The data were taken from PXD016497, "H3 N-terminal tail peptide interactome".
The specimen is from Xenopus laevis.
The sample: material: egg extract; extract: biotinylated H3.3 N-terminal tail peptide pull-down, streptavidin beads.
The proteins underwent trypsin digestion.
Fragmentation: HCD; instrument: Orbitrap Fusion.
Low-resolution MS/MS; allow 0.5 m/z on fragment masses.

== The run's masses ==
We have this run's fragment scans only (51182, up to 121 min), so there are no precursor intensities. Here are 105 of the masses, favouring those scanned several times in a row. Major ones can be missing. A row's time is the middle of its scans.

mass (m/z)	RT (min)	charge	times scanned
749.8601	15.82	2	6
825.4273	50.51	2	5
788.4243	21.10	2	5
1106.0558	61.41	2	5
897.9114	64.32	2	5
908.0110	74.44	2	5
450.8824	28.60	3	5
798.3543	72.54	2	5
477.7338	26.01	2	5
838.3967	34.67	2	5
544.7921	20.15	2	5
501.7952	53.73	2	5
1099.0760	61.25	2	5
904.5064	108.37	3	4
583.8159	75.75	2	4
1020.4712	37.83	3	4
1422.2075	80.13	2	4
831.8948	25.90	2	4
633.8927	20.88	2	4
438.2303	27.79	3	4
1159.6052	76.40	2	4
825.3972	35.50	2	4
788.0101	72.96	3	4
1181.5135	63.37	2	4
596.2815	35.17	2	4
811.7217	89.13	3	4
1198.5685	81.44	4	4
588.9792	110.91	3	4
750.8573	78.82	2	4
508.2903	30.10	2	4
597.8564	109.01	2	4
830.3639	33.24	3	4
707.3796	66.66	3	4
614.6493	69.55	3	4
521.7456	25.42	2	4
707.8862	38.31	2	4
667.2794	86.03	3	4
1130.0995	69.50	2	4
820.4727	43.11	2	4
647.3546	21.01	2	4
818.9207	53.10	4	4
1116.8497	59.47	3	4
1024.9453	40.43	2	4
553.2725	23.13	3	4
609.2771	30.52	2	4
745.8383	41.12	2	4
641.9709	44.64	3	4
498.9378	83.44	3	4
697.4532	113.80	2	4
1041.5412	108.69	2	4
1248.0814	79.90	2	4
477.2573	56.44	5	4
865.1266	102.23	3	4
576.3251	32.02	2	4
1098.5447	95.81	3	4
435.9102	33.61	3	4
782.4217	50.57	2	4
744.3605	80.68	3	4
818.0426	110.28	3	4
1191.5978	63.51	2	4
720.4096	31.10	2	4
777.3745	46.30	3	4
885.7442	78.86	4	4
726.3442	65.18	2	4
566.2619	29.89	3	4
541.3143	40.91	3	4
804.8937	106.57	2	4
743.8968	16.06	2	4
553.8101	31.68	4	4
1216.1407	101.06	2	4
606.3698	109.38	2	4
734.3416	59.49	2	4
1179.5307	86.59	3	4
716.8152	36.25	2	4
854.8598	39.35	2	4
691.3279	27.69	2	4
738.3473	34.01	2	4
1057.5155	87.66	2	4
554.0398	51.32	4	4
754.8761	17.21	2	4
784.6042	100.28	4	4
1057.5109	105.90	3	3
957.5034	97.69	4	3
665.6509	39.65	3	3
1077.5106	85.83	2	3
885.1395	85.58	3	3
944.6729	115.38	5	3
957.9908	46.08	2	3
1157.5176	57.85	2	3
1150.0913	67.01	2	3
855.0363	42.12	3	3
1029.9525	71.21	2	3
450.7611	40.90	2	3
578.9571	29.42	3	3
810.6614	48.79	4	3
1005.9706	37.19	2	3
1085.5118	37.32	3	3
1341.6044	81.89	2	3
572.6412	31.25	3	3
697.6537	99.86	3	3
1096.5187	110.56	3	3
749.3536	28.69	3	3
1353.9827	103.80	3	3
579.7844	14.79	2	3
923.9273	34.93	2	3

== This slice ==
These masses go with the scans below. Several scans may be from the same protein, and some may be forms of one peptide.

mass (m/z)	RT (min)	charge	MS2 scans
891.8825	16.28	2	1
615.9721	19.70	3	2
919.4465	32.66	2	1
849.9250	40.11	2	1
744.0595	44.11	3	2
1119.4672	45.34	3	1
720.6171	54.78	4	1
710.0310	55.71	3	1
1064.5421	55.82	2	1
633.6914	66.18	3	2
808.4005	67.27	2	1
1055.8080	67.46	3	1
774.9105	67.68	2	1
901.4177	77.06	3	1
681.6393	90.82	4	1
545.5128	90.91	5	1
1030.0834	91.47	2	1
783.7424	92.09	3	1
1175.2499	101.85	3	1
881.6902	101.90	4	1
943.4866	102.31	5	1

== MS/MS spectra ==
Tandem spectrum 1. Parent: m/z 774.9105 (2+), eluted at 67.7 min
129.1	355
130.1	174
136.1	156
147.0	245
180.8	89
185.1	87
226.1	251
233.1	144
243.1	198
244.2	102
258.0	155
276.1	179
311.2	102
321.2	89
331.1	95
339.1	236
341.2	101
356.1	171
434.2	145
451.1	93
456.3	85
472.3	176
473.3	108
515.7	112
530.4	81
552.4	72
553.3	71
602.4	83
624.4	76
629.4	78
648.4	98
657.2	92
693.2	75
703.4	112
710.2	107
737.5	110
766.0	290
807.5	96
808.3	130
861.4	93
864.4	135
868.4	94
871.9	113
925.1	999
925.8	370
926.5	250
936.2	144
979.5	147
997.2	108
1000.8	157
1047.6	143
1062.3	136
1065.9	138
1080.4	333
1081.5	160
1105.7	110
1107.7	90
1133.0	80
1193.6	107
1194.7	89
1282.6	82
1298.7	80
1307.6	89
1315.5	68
Candidate sequences:
1. QNLLTDSETLLSSK (98%)
Ions assigned:
129.1 → y1-H2O
147.0 → y1
243.1 → b2
321.2 → y3
339.1 → b3-NH3
356.1 → b3
434.2 → y4
552.4 → b5-H2O
648.4 → y6
657.2 → a6
766.0 → precursor-H2O²⁺
864.4 → y8
979.5 → y9
1080.4 → y10
1081.5 → y10 isotope
1193.6 → y11
1194.7 → y11 isotope
1315.5 → b12

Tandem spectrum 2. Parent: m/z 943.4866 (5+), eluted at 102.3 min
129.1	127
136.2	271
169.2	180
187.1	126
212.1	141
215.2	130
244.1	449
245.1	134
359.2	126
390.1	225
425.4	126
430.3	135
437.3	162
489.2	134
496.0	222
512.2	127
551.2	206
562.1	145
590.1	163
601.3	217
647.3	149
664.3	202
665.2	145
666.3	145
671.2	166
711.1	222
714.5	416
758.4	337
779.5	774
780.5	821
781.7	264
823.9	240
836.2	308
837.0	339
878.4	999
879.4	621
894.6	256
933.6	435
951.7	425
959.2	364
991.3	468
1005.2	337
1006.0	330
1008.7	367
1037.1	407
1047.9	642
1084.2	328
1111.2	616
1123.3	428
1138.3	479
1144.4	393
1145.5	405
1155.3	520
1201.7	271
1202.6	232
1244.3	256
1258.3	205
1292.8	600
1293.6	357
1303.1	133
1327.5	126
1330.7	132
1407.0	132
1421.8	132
Candidate sequences: unknown

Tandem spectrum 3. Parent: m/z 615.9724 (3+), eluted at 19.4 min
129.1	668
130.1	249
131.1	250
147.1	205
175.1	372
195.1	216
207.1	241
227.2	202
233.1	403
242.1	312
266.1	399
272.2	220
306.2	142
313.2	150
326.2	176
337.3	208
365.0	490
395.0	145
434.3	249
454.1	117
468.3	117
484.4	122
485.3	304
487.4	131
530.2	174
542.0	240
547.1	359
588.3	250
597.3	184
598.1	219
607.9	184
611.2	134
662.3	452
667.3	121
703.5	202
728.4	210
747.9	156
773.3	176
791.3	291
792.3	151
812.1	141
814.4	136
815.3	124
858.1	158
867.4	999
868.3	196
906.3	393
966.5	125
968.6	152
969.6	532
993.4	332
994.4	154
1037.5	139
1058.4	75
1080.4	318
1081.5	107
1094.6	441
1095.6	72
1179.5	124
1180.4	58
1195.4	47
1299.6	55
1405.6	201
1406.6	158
Candidate sequences:
1. LQAKPEVSSDEDIQMR (99%)
Ions assigned:
175.1 → y1
242.1 → b2
306.2 → y2
313.2 → b3
434.3 → y3
547.1 → y4
662.3 → y5
667.3 → b6
703.5 → y12²⁺
773.3 → y6-H2O
791.3 → y6
792.3 → y6 isotope
858.1 → y15-H2O²⁺
906.3 → y7
993.4 → y8
994.4 → y8 isotope
1080.4 → y9
1081.5 → y9 isotope
1179.5 → y10
1180.4 → y10 isotope
1299.6 → b12
1405.6 → y12
1406.6 → y12 isotope

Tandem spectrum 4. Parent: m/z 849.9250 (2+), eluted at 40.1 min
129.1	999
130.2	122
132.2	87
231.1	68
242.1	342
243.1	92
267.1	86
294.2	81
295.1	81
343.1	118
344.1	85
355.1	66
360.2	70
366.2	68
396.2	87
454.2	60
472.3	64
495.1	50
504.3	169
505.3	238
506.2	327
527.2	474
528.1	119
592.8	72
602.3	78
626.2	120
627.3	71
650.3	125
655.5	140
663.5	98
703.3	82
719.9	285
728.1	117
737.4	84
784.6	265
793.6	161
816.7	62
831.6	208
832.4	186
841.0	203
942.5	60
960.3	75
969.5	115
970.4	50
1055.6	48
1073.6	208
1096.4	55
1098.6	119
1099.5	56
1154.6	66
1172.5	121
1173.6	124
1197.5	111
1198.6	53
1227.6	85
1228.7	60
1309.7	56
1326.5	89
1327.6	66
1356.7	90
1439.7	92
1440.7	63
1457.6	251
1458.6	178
Candidate sequences:
1. LKTEEETELVHEEL (99%)
Ions assigned:
132.2 → y1
242.1 → b2
343.1 → b3
454.2 → b4-H2O
472.3 → b4
527.2 → y4
528.1 → y4 isotope
626.2 → y5
655.5 → b11²⁺
719.9 → b12²⁺
784.6 → b13²⁺ or y13-H2O²⁺
793.6 → y13²⁺
841.0 → precursor-H2O²⁺
942.5 → b8-H2O
960.3 → b8
969.5 → y8
970.4 → y8 isotope
1055.6 → b9-H2O
1073.6 → b9
1098.6 → y9
1099.5 → y9 isotope
1154.6 → b10-H2O
1172.5 → b10
1227.6 → y10
1228.7 → y10 isotope
1309.7 → b11
1356.7 → y11
1439.7 → y12-H2O
1440.7 → y12-H2O isotope
1457.6 → y12
1458.6 → y12 isotope

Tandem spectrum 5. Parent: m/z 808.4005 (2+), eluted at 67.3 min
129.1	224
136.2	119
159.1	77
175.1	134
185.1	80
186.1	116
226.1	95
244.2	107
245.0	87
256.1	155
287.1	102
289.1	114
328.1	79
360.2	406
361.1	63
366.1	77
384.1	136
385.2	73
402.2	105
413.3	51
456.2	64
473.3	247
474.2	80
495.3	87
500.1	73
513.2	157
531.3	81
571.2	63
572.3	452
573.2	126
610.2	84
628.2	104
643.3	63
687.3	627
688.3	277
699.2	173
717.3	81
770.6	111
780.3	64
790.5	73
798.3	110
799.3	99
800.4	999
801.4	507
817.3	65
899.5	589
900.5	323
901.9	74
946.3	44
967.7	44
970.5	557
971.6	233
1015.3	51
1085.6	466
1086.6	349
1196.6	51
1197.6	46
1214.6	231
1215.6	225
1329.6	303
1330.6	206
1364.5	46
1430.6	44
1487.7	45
Candidate sequences:
1. GAGTDEDAVIDVIANR (99%)
Ions assigned:
129.1 → b2
175.1 → y1
186.1 → b3
287.1 → b4
289.1 → y2
360.2 → y3
361.1 → y3 isotope
384.1 → b5-H2O
402.2 → b5
456.2 → y4-NH3
473.3 → y4
474.2 → y4 isotope
513.2 → b6-H2O
531.3 → b6
572.3 → y5
573.2 → y5 isotope
628.2 → b7-H2O
687.3 → y6
688.3 → y6 isotope
699.2 → b8-H2O
717.3 → b8
780.3 → y15²⁺
798.3 → b9-H2O
800.4 → y7
801.4 → y7 isotope
899.5 → y8
900.5 → y8 isotope
970.5 → y9
971.6 → y9 isotope
1085.6 → y10
1086.6 → y10 isotope
1196.6 → y11-H2O
1214.6 → y11
1329.6 → y12
1330.6 → y12 isotope
1430.6 → y13
1487.7 → y14

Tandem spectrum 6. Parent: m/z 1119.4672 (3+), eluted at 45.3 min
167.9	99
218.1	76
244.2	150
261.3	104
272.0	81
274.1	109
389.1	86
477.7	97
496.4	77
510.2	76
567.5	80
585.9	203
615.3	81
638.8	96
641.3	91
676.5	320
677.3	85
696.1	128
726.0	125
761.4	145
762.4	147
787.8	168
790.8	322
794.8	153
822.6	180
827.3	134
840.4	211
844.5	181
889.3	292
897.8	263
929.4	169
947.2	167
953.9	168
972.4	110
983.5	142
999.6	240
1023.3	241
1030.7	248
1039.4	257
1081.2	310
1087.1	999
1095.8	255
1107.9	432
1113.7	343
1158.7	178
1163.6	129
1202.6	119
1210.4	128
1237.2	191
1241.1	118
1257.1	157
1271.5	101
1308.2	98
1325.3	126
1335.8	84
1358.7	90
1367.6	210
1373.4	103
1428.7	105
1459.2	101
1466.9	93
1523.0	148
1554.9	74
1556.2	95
Candidate sequences: no reliable match

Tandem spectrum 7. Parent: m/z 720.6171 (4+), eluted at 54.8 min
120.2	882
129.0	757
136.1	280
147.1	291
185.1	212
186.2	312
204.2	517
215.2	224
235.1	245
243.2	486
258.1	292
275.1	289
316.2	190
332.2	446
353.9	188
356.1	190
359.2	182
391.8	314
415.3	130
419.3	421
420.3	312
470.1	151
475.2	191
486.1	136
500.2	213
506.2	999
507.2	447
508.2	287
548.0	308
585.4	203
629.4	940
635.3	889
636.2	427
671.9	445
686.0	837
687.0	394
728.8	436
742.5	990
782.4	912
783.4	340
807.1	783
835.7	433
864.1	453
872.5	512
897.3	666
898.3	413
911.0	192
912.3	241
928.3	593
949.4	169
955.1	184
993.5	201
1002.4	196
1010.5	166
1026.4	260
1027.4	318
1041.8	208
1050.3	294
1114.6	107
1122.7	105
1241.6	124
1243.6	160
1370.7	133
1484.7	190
Candidate sequences:
1. DGNDLNM[Dioxidation]THKIGLVEALWGFQLTFK (30%)
2. DGNDLNMTHKIGLVEALW[Dioxidation]GFQLTFK (30%)
3. something else (40%)
Ions assigned, taking the likeliest candidate:
120.2 → imm(F)
129.0 → y1-H2O
147.1 → y1
258.1 → b5²⁺
629.4 → b6
835.7 → b15²⁺
1002.4 → a9
1026.4 → y8
1122.7 → b20²⁺ or y9-NH3
1243.6 → b22²⁺ or a11

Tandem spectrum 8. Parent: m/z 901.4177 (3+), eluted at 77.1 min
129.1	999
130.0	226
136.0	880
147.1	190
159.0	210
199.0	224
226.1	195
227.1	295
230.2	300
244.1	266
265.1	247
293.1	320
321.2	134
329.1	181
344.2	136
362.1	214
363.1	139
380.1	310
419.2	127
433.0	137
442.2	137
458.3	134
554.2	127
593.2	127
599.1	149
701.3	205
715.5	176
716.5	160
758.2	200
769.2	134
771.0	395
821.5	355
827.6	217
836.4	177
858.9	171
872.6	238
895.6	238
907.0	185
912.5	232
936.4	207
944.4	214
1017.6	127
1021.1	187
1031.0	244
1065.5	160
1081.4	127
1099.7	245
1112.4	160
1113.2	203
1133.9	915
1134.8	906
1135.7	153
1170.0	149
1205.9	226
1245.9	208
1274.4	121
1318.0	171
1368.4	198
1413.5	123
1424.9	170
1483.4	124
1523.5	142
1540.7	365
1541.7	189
Candidate sequences:
1. YESVYGSQFTPCQLLIDHANDSSK (90%)
Ions assigned:
129.1 → y1-H2O
136.0 → imm(Y)
147.1 → y1
265.1 → a2
293.1 → b2
321.2 → y3
362.1 → b3-H2O
380.1 → b3
419.2 → y4-NH3
758.2 → y7
771.0 → y14²⁺
821.5 → y15²⁺
858.9 → b15²⁺
1031.0 → y19²⁺
1081.4 → y10-H2O
1099.7 → y10
1112.4 → y20²⁺
1133.9 → b20²⁺
1205.9 → y22²⁺
1540.7 → y14
1541.7 → y14 isotope

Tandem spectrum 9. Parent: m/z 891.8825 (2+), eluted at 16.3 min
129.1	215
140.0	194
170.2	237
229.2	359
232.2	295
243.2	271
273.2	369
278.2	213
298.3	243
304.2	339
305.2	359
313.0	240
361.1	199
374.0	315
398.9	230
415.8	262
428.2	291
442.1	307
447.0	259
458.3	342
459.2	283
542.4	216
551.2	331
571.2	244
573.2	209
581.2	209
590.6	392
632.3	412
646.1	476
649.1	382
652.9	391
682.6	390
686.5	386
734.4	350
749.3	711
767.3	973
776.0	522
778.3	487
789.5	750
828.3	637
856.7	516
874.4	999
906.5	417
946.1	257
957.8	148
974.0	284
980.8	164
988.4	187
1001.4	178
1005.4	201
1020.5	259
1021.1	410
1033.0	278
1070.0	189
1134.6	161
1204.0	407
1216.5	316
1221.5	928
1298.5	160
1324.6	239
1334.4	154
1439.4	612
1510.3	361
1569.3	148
Candidate sequences:
1. SNAADCTDLQDTTQSGR (99%)
Ions assigned:
232.2 → y2
273.2 → b3
447.0 → y4
646.1 → b7-NH3
649.1 → y6
778.3 → b8
988.4 → y9-NH3
1001.4 → b10-H2O
1005.4 → y9
1221.5 → y11
1324.6 → y12
1439.4 → y13
1510.3 → y14

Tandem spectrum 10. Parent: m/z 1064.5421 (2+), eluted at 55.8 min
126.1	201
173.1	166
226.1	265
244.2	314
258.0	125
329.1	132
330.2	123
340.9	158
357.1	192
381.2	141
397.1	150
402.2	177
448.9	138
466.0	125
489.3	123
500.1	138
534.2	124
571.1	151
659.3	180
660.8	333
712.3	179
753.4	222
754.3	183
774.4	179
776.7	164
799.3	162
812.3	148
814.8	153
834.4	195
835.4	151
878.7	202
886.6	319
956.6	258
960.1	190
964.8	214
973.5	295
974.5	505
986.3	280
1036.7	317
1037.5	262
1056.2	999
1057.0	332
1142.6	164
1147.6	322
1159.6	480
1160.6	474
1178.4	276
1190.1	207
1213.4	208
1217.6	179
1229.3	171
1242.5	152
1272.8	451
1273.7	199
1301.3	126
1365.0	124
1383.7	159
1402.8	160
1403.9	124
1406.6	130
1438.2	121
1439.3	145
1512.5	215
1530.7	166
Candidate sequences:
1. SIGVNQQEIWNEAKENIR (99%)
Ions assigned:
173.1 → a2
258.0 → b3
329.1 → a4
357.1 → b4
402.2 → y3
659.3 → y5
886.6 → y14²⁺
964.8 → y16²⁺
973.5 → y8
1142.6 → y9-NH3
1159.6 → y9
1272.8 → y10
1273.7 → y10 isotope
1383.7 → y11-H2O

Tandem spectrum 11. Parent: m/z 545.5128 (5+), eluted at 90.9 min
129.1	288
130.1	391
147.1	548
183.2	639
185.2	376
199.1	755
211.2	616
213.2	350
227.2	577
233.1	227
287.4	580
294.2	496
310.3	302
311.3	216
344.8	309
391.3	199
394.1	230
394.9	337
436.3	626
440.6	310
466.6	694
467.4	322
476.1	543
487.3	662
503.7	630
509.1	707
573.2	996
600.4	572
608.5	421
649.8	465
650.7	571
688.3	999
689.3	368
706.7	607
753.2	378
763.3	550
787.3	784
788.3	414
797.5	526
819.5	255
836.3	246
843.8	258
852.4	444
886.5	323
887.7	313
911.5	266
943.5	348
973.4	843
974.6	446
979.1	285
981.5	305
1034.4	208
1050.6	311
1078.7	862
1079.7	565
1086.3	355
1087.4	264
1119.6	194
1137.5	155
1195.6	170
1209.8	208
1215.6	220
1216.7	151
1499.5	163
Candidate sequences:
1. PELAVDRVVVHPLVLLSVVDHFNR (99%)
Ions assigned:
199.1 → a2
227.2 → b2
287.4 → y4²⁺
344.8 → y5²⁺
391.3 → b7²⁺
394.1 → y6²⁺ or b4-NH3
436.3 → y3
476.1 → b13³⁺
487.3 → y8²⁺
509.1 → b14³⁺
573.2 → y4
600.4 → y10²⁺
608.5 → b11²⁺
688.3 → y5
689.3 → y5 isotope
706.7 → y12²⁺
763.3 → b14²⁺ or b7-H2O
787.3 → y6
788.3 → y6 isotope
819.5 → b15²⁺
886.5 → y7
973.4 → y8
974.6 → y8 isotope
1050.6 → y18²⁺
1078.7 → b10
1079.7 → b10 isotope
1086.3 → y9
1087.4 → y9 isotope
1215.6 → b11
1216.7 → b11 isotope

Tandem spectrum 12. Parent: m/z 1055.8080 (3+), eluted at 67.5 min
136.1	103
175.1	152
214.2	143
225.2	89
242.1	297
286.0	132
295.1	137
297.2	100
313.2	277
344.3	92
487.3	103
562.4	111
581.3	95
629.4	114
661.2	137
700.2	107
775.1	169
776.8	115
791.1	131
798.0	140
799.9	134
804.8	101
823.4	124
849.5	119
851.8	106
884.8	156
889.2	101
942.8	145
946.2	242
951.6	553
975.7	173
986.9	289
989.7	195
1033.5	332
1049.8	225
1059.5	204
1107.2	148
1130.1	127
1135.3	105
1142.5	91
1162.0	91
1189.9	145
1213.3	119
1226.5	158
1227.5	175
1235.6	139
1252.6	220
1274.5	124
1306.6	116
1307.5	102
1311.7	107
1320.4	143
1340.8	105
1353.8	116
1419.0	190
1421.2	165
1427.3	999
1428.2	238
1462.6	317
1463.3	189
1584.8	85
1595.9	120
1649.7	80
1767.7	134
Candidate sequences:
1. QLAPGMVQQMQSVCSDCNGEGEVINEKDR (90%)
Ions assigned:
175.1 → y1
242.1 → b2
295.1 → b3-H2O
313.2 → b3
581.3 → b6-NH3
661.2 → y5
884.8 → y16²⁺
951.6 → y26³⁺ or b18-H2O²⁺
975.7 → y27³⁺
989.7 → b19²⁺
1049.8 → precursor-H2O³⁺
1059.5 → y9
1107.2 → y20²⁺
1162.0 → y21-H2O²⁺
1227.5 → y11-H2O
1427.3 → y26²⁺
1462.6 → y13
1767.7 → y16

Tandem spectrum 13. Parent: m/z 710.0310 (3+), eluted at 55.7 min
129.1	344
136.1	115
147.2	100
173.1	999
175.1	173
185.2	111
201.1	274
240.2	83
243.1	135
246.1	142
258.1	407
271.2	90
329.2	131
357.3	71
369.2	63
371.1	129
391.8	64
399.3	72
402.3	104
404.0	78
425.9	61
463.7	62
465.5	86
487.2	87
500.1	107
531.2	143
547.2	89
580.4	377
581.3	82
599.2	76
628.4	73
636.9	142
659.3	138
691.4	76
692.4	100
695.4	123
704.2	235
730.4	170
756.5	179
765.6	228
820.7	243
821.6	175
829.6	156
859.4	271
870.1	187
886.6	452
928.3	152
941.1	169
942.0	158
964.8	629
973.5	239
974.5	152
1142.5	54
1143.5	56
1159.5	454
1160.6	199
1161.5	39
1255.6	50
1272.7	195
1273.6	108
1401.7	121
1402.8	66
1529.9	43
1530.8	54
Same neutral mass as scan 10, in a different charge state and at about the same time. The peaks in common include scan 10's b4, y3, y5, y8, y9, y10, y14²⁺ and y16²⁺.
Candidate sequences:
1. SIGVNQQEIWNEAKENIR (99%)
Ions assigned:
173.1 → a2
175.1 → y1
201.1 → b2
240.2 → b3-H2O
258.1 → b3
271.2 → y2-NH3
357.3 → b4
402.3 → y3
487.2 → y8²⁺
531.2 → y4
580.4 → y9²⁺
599.2 → b6
636.9 → y10²⁺
659.3 → y5
692.4 → y11-H2O²⁺
704.2 → precursor-H2O³⁺
730.4 → y6
756.5 → y12-H2O²⁺
765.6 → y12²⁺
829.6 → y13²⁺
859.4 → y7
886.6 → y14²⁺
964.8 → y16²⁺
973.5 → y8
974.5 → y8 isotope
1142.5 → y9-NH3
1159.5 → y9
1160.6 → y9 isotope
1255.6 → y10-NH3
1272.7 → y10
1273.6 → y10 isotope
1401.7 → y11
1402.8 → y11 isotope
1529.9 → y12

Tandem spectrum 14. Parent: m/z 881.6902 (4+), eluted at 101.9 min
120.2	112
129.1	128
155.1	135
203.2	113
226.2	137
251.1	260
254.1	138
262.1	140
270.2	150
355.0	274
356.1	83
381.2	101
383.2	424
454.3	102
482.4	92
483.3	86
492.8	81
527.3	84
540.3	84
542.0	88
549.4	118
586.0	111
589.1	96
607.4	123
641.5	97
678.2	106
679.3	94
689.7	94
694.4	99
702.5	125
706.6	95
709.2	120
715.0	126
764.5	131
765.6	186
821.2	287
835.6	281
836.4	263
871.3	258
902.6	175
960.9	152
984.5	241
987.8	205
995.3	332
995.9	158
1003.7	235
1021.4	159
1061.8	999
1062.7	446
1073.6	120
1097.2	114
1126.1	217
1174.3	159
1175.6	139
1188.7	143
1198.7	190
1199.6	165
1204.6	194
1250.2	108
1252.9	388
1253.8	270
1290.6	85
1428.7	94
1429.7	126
Candidate sequences:
1. ITFSGEADQAPGVEPGDIVLVLQEQDHEVFQR (90%)
Ions assigned:
120.2 → imm(F)
549.4 → y4
678.2 → y5
715.0 → y11²⁺
764.5 → y12²⁺
821.2 → b8 or y13²⁺
835.6 → y22³⁺
984.5 → y16²⁺
1061.8 → y18²⁺
1126.1 → y19²⁺
1175.6 → y20²⁺
1204.6 → y21²⁺
1252.9 → y22²⁺
1428.7 → y11

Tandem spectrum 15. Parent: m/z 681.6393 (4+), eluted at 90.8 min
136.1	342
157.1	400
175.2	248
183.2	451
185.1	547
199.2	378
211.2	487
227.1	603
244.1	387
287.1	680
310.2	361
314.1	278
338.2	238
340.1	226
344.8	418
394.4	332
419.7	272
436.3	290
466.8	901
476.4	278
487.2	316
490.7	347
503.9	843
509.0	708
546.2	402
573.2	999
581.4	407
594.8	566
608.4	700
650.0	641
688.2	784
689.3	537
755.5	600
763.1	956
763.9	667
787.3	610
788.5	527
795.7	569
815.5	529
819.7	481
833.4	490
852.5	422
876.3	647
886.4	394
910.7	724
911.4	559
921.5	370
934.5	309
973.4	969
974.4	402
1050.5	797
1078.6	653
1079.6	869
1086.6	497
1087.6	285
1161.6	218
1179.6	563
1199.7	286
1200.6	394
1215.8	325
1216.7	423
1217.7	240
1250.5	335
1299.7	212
Same neutral mass as scan 11, in a different charge state and at about the same time. The peaks in common include scan 11's y3, y4, y5, y5²⁺, y6, y7, y8 and y9.
Candidate sequences:
1. PELAVDRVVVHPLVLLSVVDHFNR (99%)
Ions assigned:
157.1 → y1-H2O
175.2 → y1
199.2 → a2
227.1 → b2
340.1 → b3
344.8 → y5²⁺
436.3 → y3
503.9 → y13³⁺
573.2 → y4
608.4 → b11²⁺
688.2 → y5
763.1 → b14²⁺
787.3 → y6
795.7 → y21³⁺
819.7 → b15²⁺
833.4 → y22³⁺
876.3 → b16²⁺ or y23³⁺
886.4 → y7
973.4 → y8
974.4 → y8 isotope
1078.6 → b10
1086.6 → y9
1087.6 → y9 isotope
1199.7 → y10
1215.8 → b11

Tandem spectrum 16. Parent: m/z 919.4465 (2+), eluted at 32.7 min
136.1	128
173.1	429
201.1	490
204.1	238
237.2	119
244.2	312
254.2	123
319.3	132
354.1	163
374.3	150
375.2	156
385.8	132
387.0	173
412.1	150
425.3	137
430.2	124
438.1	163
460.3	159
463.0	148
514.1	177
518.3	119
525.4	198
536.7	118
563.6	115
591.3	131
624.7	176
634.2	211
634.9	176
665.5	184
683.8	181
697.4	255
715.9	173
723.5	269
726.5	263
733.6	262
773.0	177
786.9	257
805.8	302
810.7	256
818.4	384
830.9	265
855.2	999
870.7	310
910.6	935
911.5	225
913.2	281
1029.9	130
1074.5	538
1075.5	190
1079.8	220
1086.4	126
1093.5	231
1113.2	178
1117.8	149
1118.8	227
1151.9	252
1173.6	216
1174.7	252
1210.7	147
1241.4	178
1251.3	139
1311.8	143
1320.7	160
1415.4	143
Candidate sequences:
1. SIADMFVNQDRNKDGK (90%)
Ions assigned:
173.1 → a2
201.1 → b2
204.1 → y2
244.2 → a3
254.2 → b3-H2O
319.3 → y3
387.0 → b4
430.2 → y4-NH3
518.3 → b5
665.5 → b6
726.5 → y12²⁺
910.6 → precursor-H2O²⁺
1074.5 → y9
1075.5 → y9 isotope
1173.6 → y10
1320.7 → y11

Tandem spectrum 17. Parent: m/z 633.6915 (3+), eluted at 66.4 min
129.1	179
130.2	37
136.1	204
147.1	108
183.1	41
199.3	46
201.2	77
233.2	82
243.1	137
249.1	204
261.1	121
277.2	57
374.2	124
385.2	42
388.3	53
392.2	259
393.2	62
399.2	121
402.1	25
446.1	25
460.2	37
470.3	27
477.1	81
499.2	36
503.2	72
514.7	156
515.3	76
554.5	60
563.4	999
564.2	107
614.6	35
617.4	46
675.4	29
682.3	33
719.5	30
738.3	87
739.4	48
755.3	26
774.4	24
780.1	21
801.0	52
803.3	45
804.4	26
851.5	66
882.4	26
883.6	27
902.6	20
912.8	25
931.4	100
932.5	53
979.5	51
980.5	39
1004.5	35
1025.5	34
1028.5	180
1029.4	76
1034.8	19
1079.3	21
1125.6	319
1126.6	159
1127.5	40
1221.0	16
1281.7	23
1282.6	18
Candidate sequences:
1. LYDILGVPPGASVNDLKK (99%)
Ions assigned:
129.1 → y1-H2O or y2-H2O²⁺
136.1 → imm(Y)
147.1 → y1
249.1 → a2
277.2 → b2
374.2 → b3-H2O
388.3 → y3
392.2 → b3
393.2 → b3 isotope
477.1 → a4
503.2 → y4
514.7 → y10²⁺
563.4 → y11²⁺
617.4 → y5
675.4 → b6
774.4 → b7
931.4 → y9
932.5 → y9 isotope
1025.5 → b10
1028.5 → y10
1029.4 → y10 isotope
1125.6 → y11
1126.6 → y11 isotope
1281.7 → y13
1282.6 → b13

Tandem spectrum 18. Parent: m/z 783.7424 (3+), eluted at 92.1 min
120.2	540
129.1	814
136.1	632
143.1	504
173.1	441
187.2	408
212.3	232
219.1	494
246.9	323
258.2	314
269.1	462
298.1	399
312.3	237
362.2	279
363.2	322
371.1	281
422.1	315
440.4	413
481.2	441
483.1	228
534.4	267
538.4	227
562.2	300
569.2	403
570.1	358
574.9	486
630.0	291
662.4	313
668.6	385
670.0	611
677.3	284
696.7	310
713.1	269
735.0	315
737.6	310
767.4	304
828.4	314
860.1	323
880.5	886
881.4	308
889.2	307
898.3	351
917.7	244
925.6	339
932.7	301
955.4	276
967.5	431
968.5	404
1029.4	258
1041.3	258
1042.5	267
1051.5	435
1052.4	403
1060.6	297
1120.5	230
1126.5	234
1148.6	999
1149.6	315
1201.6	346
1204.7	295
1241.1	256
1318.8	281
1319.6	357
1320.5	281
Candidate sequences:
1. GLEEKLPSLFSPGNPDVFFQK (90%)
Ions assigned:
120.2 → imm(F)
129.1 → y1-H2O
143.1 → a2
422.1 → y3
569.2 → y4
574.9 → y10²⁺
767.4 → b7
880.5 → y7
881.4 → y7 isotope
955.4 → b18-H2O²⁺
967.5 → b9
1029.4 → b19-H2O²⁺ or b19-NH3²⁺
1051.5 → y9
1148.6 → y10
1149.6 → y10 isotope
1201.6 → b11

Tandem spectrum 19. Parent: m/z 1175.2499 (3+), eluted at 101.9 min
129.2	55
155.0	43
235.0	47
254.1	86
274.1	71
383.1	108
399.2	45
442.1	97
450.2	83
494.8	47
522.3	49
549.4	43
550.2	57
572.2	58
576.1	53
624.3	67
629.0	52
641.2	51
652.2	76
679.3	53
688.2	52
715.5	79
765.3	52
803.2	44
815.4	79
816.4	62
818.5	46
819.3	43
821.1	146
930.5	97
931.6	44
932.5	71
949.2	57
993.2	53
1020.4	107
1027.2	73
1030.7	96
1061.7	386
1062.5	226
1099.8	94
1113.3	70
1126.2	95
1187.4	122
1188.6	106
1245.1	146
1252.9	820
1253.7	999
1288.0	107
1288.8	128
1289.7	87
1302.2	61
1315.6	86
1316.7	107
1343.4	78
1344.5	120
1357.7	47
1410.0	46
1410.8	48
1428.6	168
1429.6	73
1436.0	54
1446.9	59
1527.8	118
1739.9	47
The same neutral mass as scan 14, at another charge and at about the same time. Recurring here: scan 14's y4, y11, y18²⁺, y19²⁺ and y22²⁺.
Candidate sequences:
1. ITFSGEADQAPGVEPGDIVLVLQEQDHEVFQR (90%)
Ions assigned:
450.2 → y3
549.4 → y4
688.2 → b7-H2O
815.4 → y6
821.1 → y13²⁺ or b8
930.5 → y7
931.6 → y7 isotope
949.2 → b9
1020.4 → b10
1061.7 → y18²⁺
1126.2 → y19²⁺
1187.4 → y9
1252.9 → y22²⁺
1288.0 → y23²⁺
1315.6 → y10
1410.0 → y25²⁺
1410.8 → y11-H2O
1428.6 → y11
1429.6 → y11 isotope
1527.8 → y12
1739.9 → y14

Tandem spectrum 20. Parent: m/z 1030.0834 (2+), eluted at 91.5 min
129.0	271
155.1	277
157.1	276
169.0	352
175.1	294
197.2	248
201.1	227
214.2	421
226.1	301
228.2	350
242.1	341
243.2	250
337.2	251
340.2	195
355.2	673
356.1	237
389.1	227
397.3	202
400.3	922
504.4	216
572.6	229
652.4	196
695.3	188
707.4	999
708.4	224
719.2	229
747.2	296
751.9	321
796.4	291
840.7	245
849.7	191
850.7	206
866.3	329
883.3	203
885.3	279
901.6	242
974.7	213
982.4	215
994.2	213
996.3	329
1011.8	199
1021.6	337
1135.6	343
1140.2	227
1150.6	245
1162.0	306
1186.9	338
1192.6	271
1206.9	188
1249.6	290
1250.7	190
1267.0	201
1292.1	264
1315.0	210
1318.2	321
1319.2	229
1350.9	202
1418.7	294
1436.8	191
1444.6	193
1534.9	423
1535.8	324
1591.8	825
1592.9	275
Candidate sequences:
1. QILLGPSTGMSGPLPPLPGKV (99%)
Ions assigned:
214.2 → a2
228.2 → y2-H2O
242.1 → b2
337.2 → b3-H2O
355.2 → b3
356.1 → b3 isotope
400.3 → y4
707.4 → y7
708.4 → y7 isotope
796.4 → y17²⁺
974.7 → y10
1192.6 → y12
1249.6 → y13
1250.7 → y13 isotope
1534.9 → y16
1535.8 → y16 isotope
1591.8 → y17
1592.9 → y17 isotope

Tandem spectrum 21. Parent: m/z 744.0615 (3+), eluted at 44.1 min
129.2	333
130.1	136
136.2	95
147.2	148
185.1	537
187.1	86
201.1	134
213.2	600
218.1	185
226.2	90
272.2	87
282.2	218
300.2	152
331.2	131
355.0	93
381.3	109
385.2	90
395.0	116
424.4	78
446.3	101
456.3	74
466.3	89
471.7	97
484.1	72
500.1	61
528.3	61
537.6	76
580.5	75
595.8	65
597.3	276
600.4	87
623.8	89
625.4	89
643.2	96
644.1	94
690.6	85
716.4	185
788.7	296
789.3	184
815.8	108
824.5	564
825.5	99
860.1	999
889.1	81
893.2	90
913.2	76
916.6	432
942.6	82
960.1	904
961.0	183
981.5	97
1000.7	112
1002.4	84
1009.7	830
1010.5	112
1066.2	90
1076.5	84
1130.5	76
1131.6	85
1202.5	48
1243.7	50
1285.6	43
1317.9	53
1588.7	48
Candidate sequences:
1. VLVSLAAGGRDQSSTVNEDLAK (99%)
Ions assigned:
129.2 → y1-H2O
147.2 → y1
185.1 → a2
201.1 → y2-NH3
213.2 → b2
218.1 → y2
331.2 → y3
381.3 → b4-H2O
395.0 → y7²⁺
446.3 → y4
788.7 → y15²⁺
824.5 → y16²⁺
860.1 → y17²⁺
893.2 → b18²⁺
916.6 → y18²⁺
960.1 → y19²⁺
1000.7 → y20-H2O²⁺
1009.7 → y20²⁺
1066.2 → y21²⁺

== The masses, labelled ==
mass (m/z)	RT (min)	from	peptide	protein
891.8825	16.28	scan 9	SNAADCTDLQDTTQSGR	Uncharacterized protein LOC108707872 (A0A8J0UC80)
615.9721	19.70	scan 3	LQAKPEVSSDEDIQMR	hadha.L
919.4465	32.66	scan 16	SIADMFVNQDRNKDGK	fkbp10.L
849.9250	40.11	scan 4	LKTEEETELVHEEL	fkbp10.L
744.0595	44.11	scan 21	VLVSLAAGGRDQSSTVNEDLAK	anxa4.L
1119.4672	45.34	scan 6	unknown	-
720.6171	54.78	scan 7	DGNDLNM[Dioxidation]THKIGLVEALWGFQLTFK (only a guess)	dnaja2.L, if the peptide is right
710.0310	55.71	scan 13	SIGVNQQEIWNEAKENIR	lap3.L
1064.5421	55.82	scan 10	SIGVNQQEIWNEAKENIR	lap3.L
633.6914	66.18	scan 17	LYDILGVPPGASVNDLKK	dnaja2.L
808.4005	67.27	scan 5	GAGTDEDAVIDVIANR	anxa4.L
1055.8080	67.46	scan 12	QLAPGMVQQMQSVCSDCNGEGEVINEKDR	dnaja2.L
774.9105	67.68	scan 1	QNLLTDSETLLSSK	Uncharacterized protein LOC108707872 (A0A8J0UC80)
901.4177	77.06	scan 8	YESVYGSQFTPCQLLIDHANDSSK	hadha.L
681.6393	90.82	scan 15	PELAVDRVVVHPLVLLSVVDHFNR	psmd7.L
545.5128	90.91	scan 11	PELAVDRVVVHPLVLLSVVDHFNR	psmd7.L
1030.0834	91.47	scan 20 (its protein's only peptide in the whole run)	QILLGPSTGMSGPLPPLPGKV	Mitochondrial import receptor subunit TOM22 homolog (A0A974D4I4) (rests on one peptide)
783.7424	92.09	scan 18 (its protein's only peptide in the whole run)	GLEEKLPSLFSPGNPDVFFQK	Conserved oligomeric Golgi complex subunit 2 (A0A974HH98) (rests on one peptide)
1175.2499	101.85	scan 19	ITFSGEADQAPGVEPGDIVLVLQEQDHEVFQR	dnaja2.L
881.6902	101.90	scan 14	ITFSGEADQAPGVEPGDIVLVLQEQDHEVFQR	dnaja2.L
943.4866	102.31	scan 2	unknown	-

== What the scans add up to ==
- Scans 1 and 9: 2 peptides of Uncharacterized protein LOC108707872 (LOC108707872, A0A8J0UC80). These scans cover residues 1412-1428 and 1830-1843 of its 4909 residues.
- Scans 3 and 8: 2 peptides of Trifunctional enzyme subunit alpha, mitochondrial (hadha.L, A0A8J0VDZ9). These scans cover residues 658-673 and 733-756 of its 760 residues.
- Scans 4 and 16: 2 peptides of peptidylprolyl isomerase (fkbp10.L, Q9I8P8). These scans cover residues 528-543 and 551-564 of its 564 residues.
- Scans 5 and 21: 2 peptides of Annexin (anxa4.L, Q90X16). These scans cover residues 31-46 and 153-174 of its 321 residues.
- Scans 12, 14, 17 and 19: 3 peptides of DnaJ homolog subfamily A member 2 (dnaja2.L, Q7ZWL4). These scans cover residues 9-26, 173-201 and 231-262 of its 411 residues. Scan 7 may belong here too.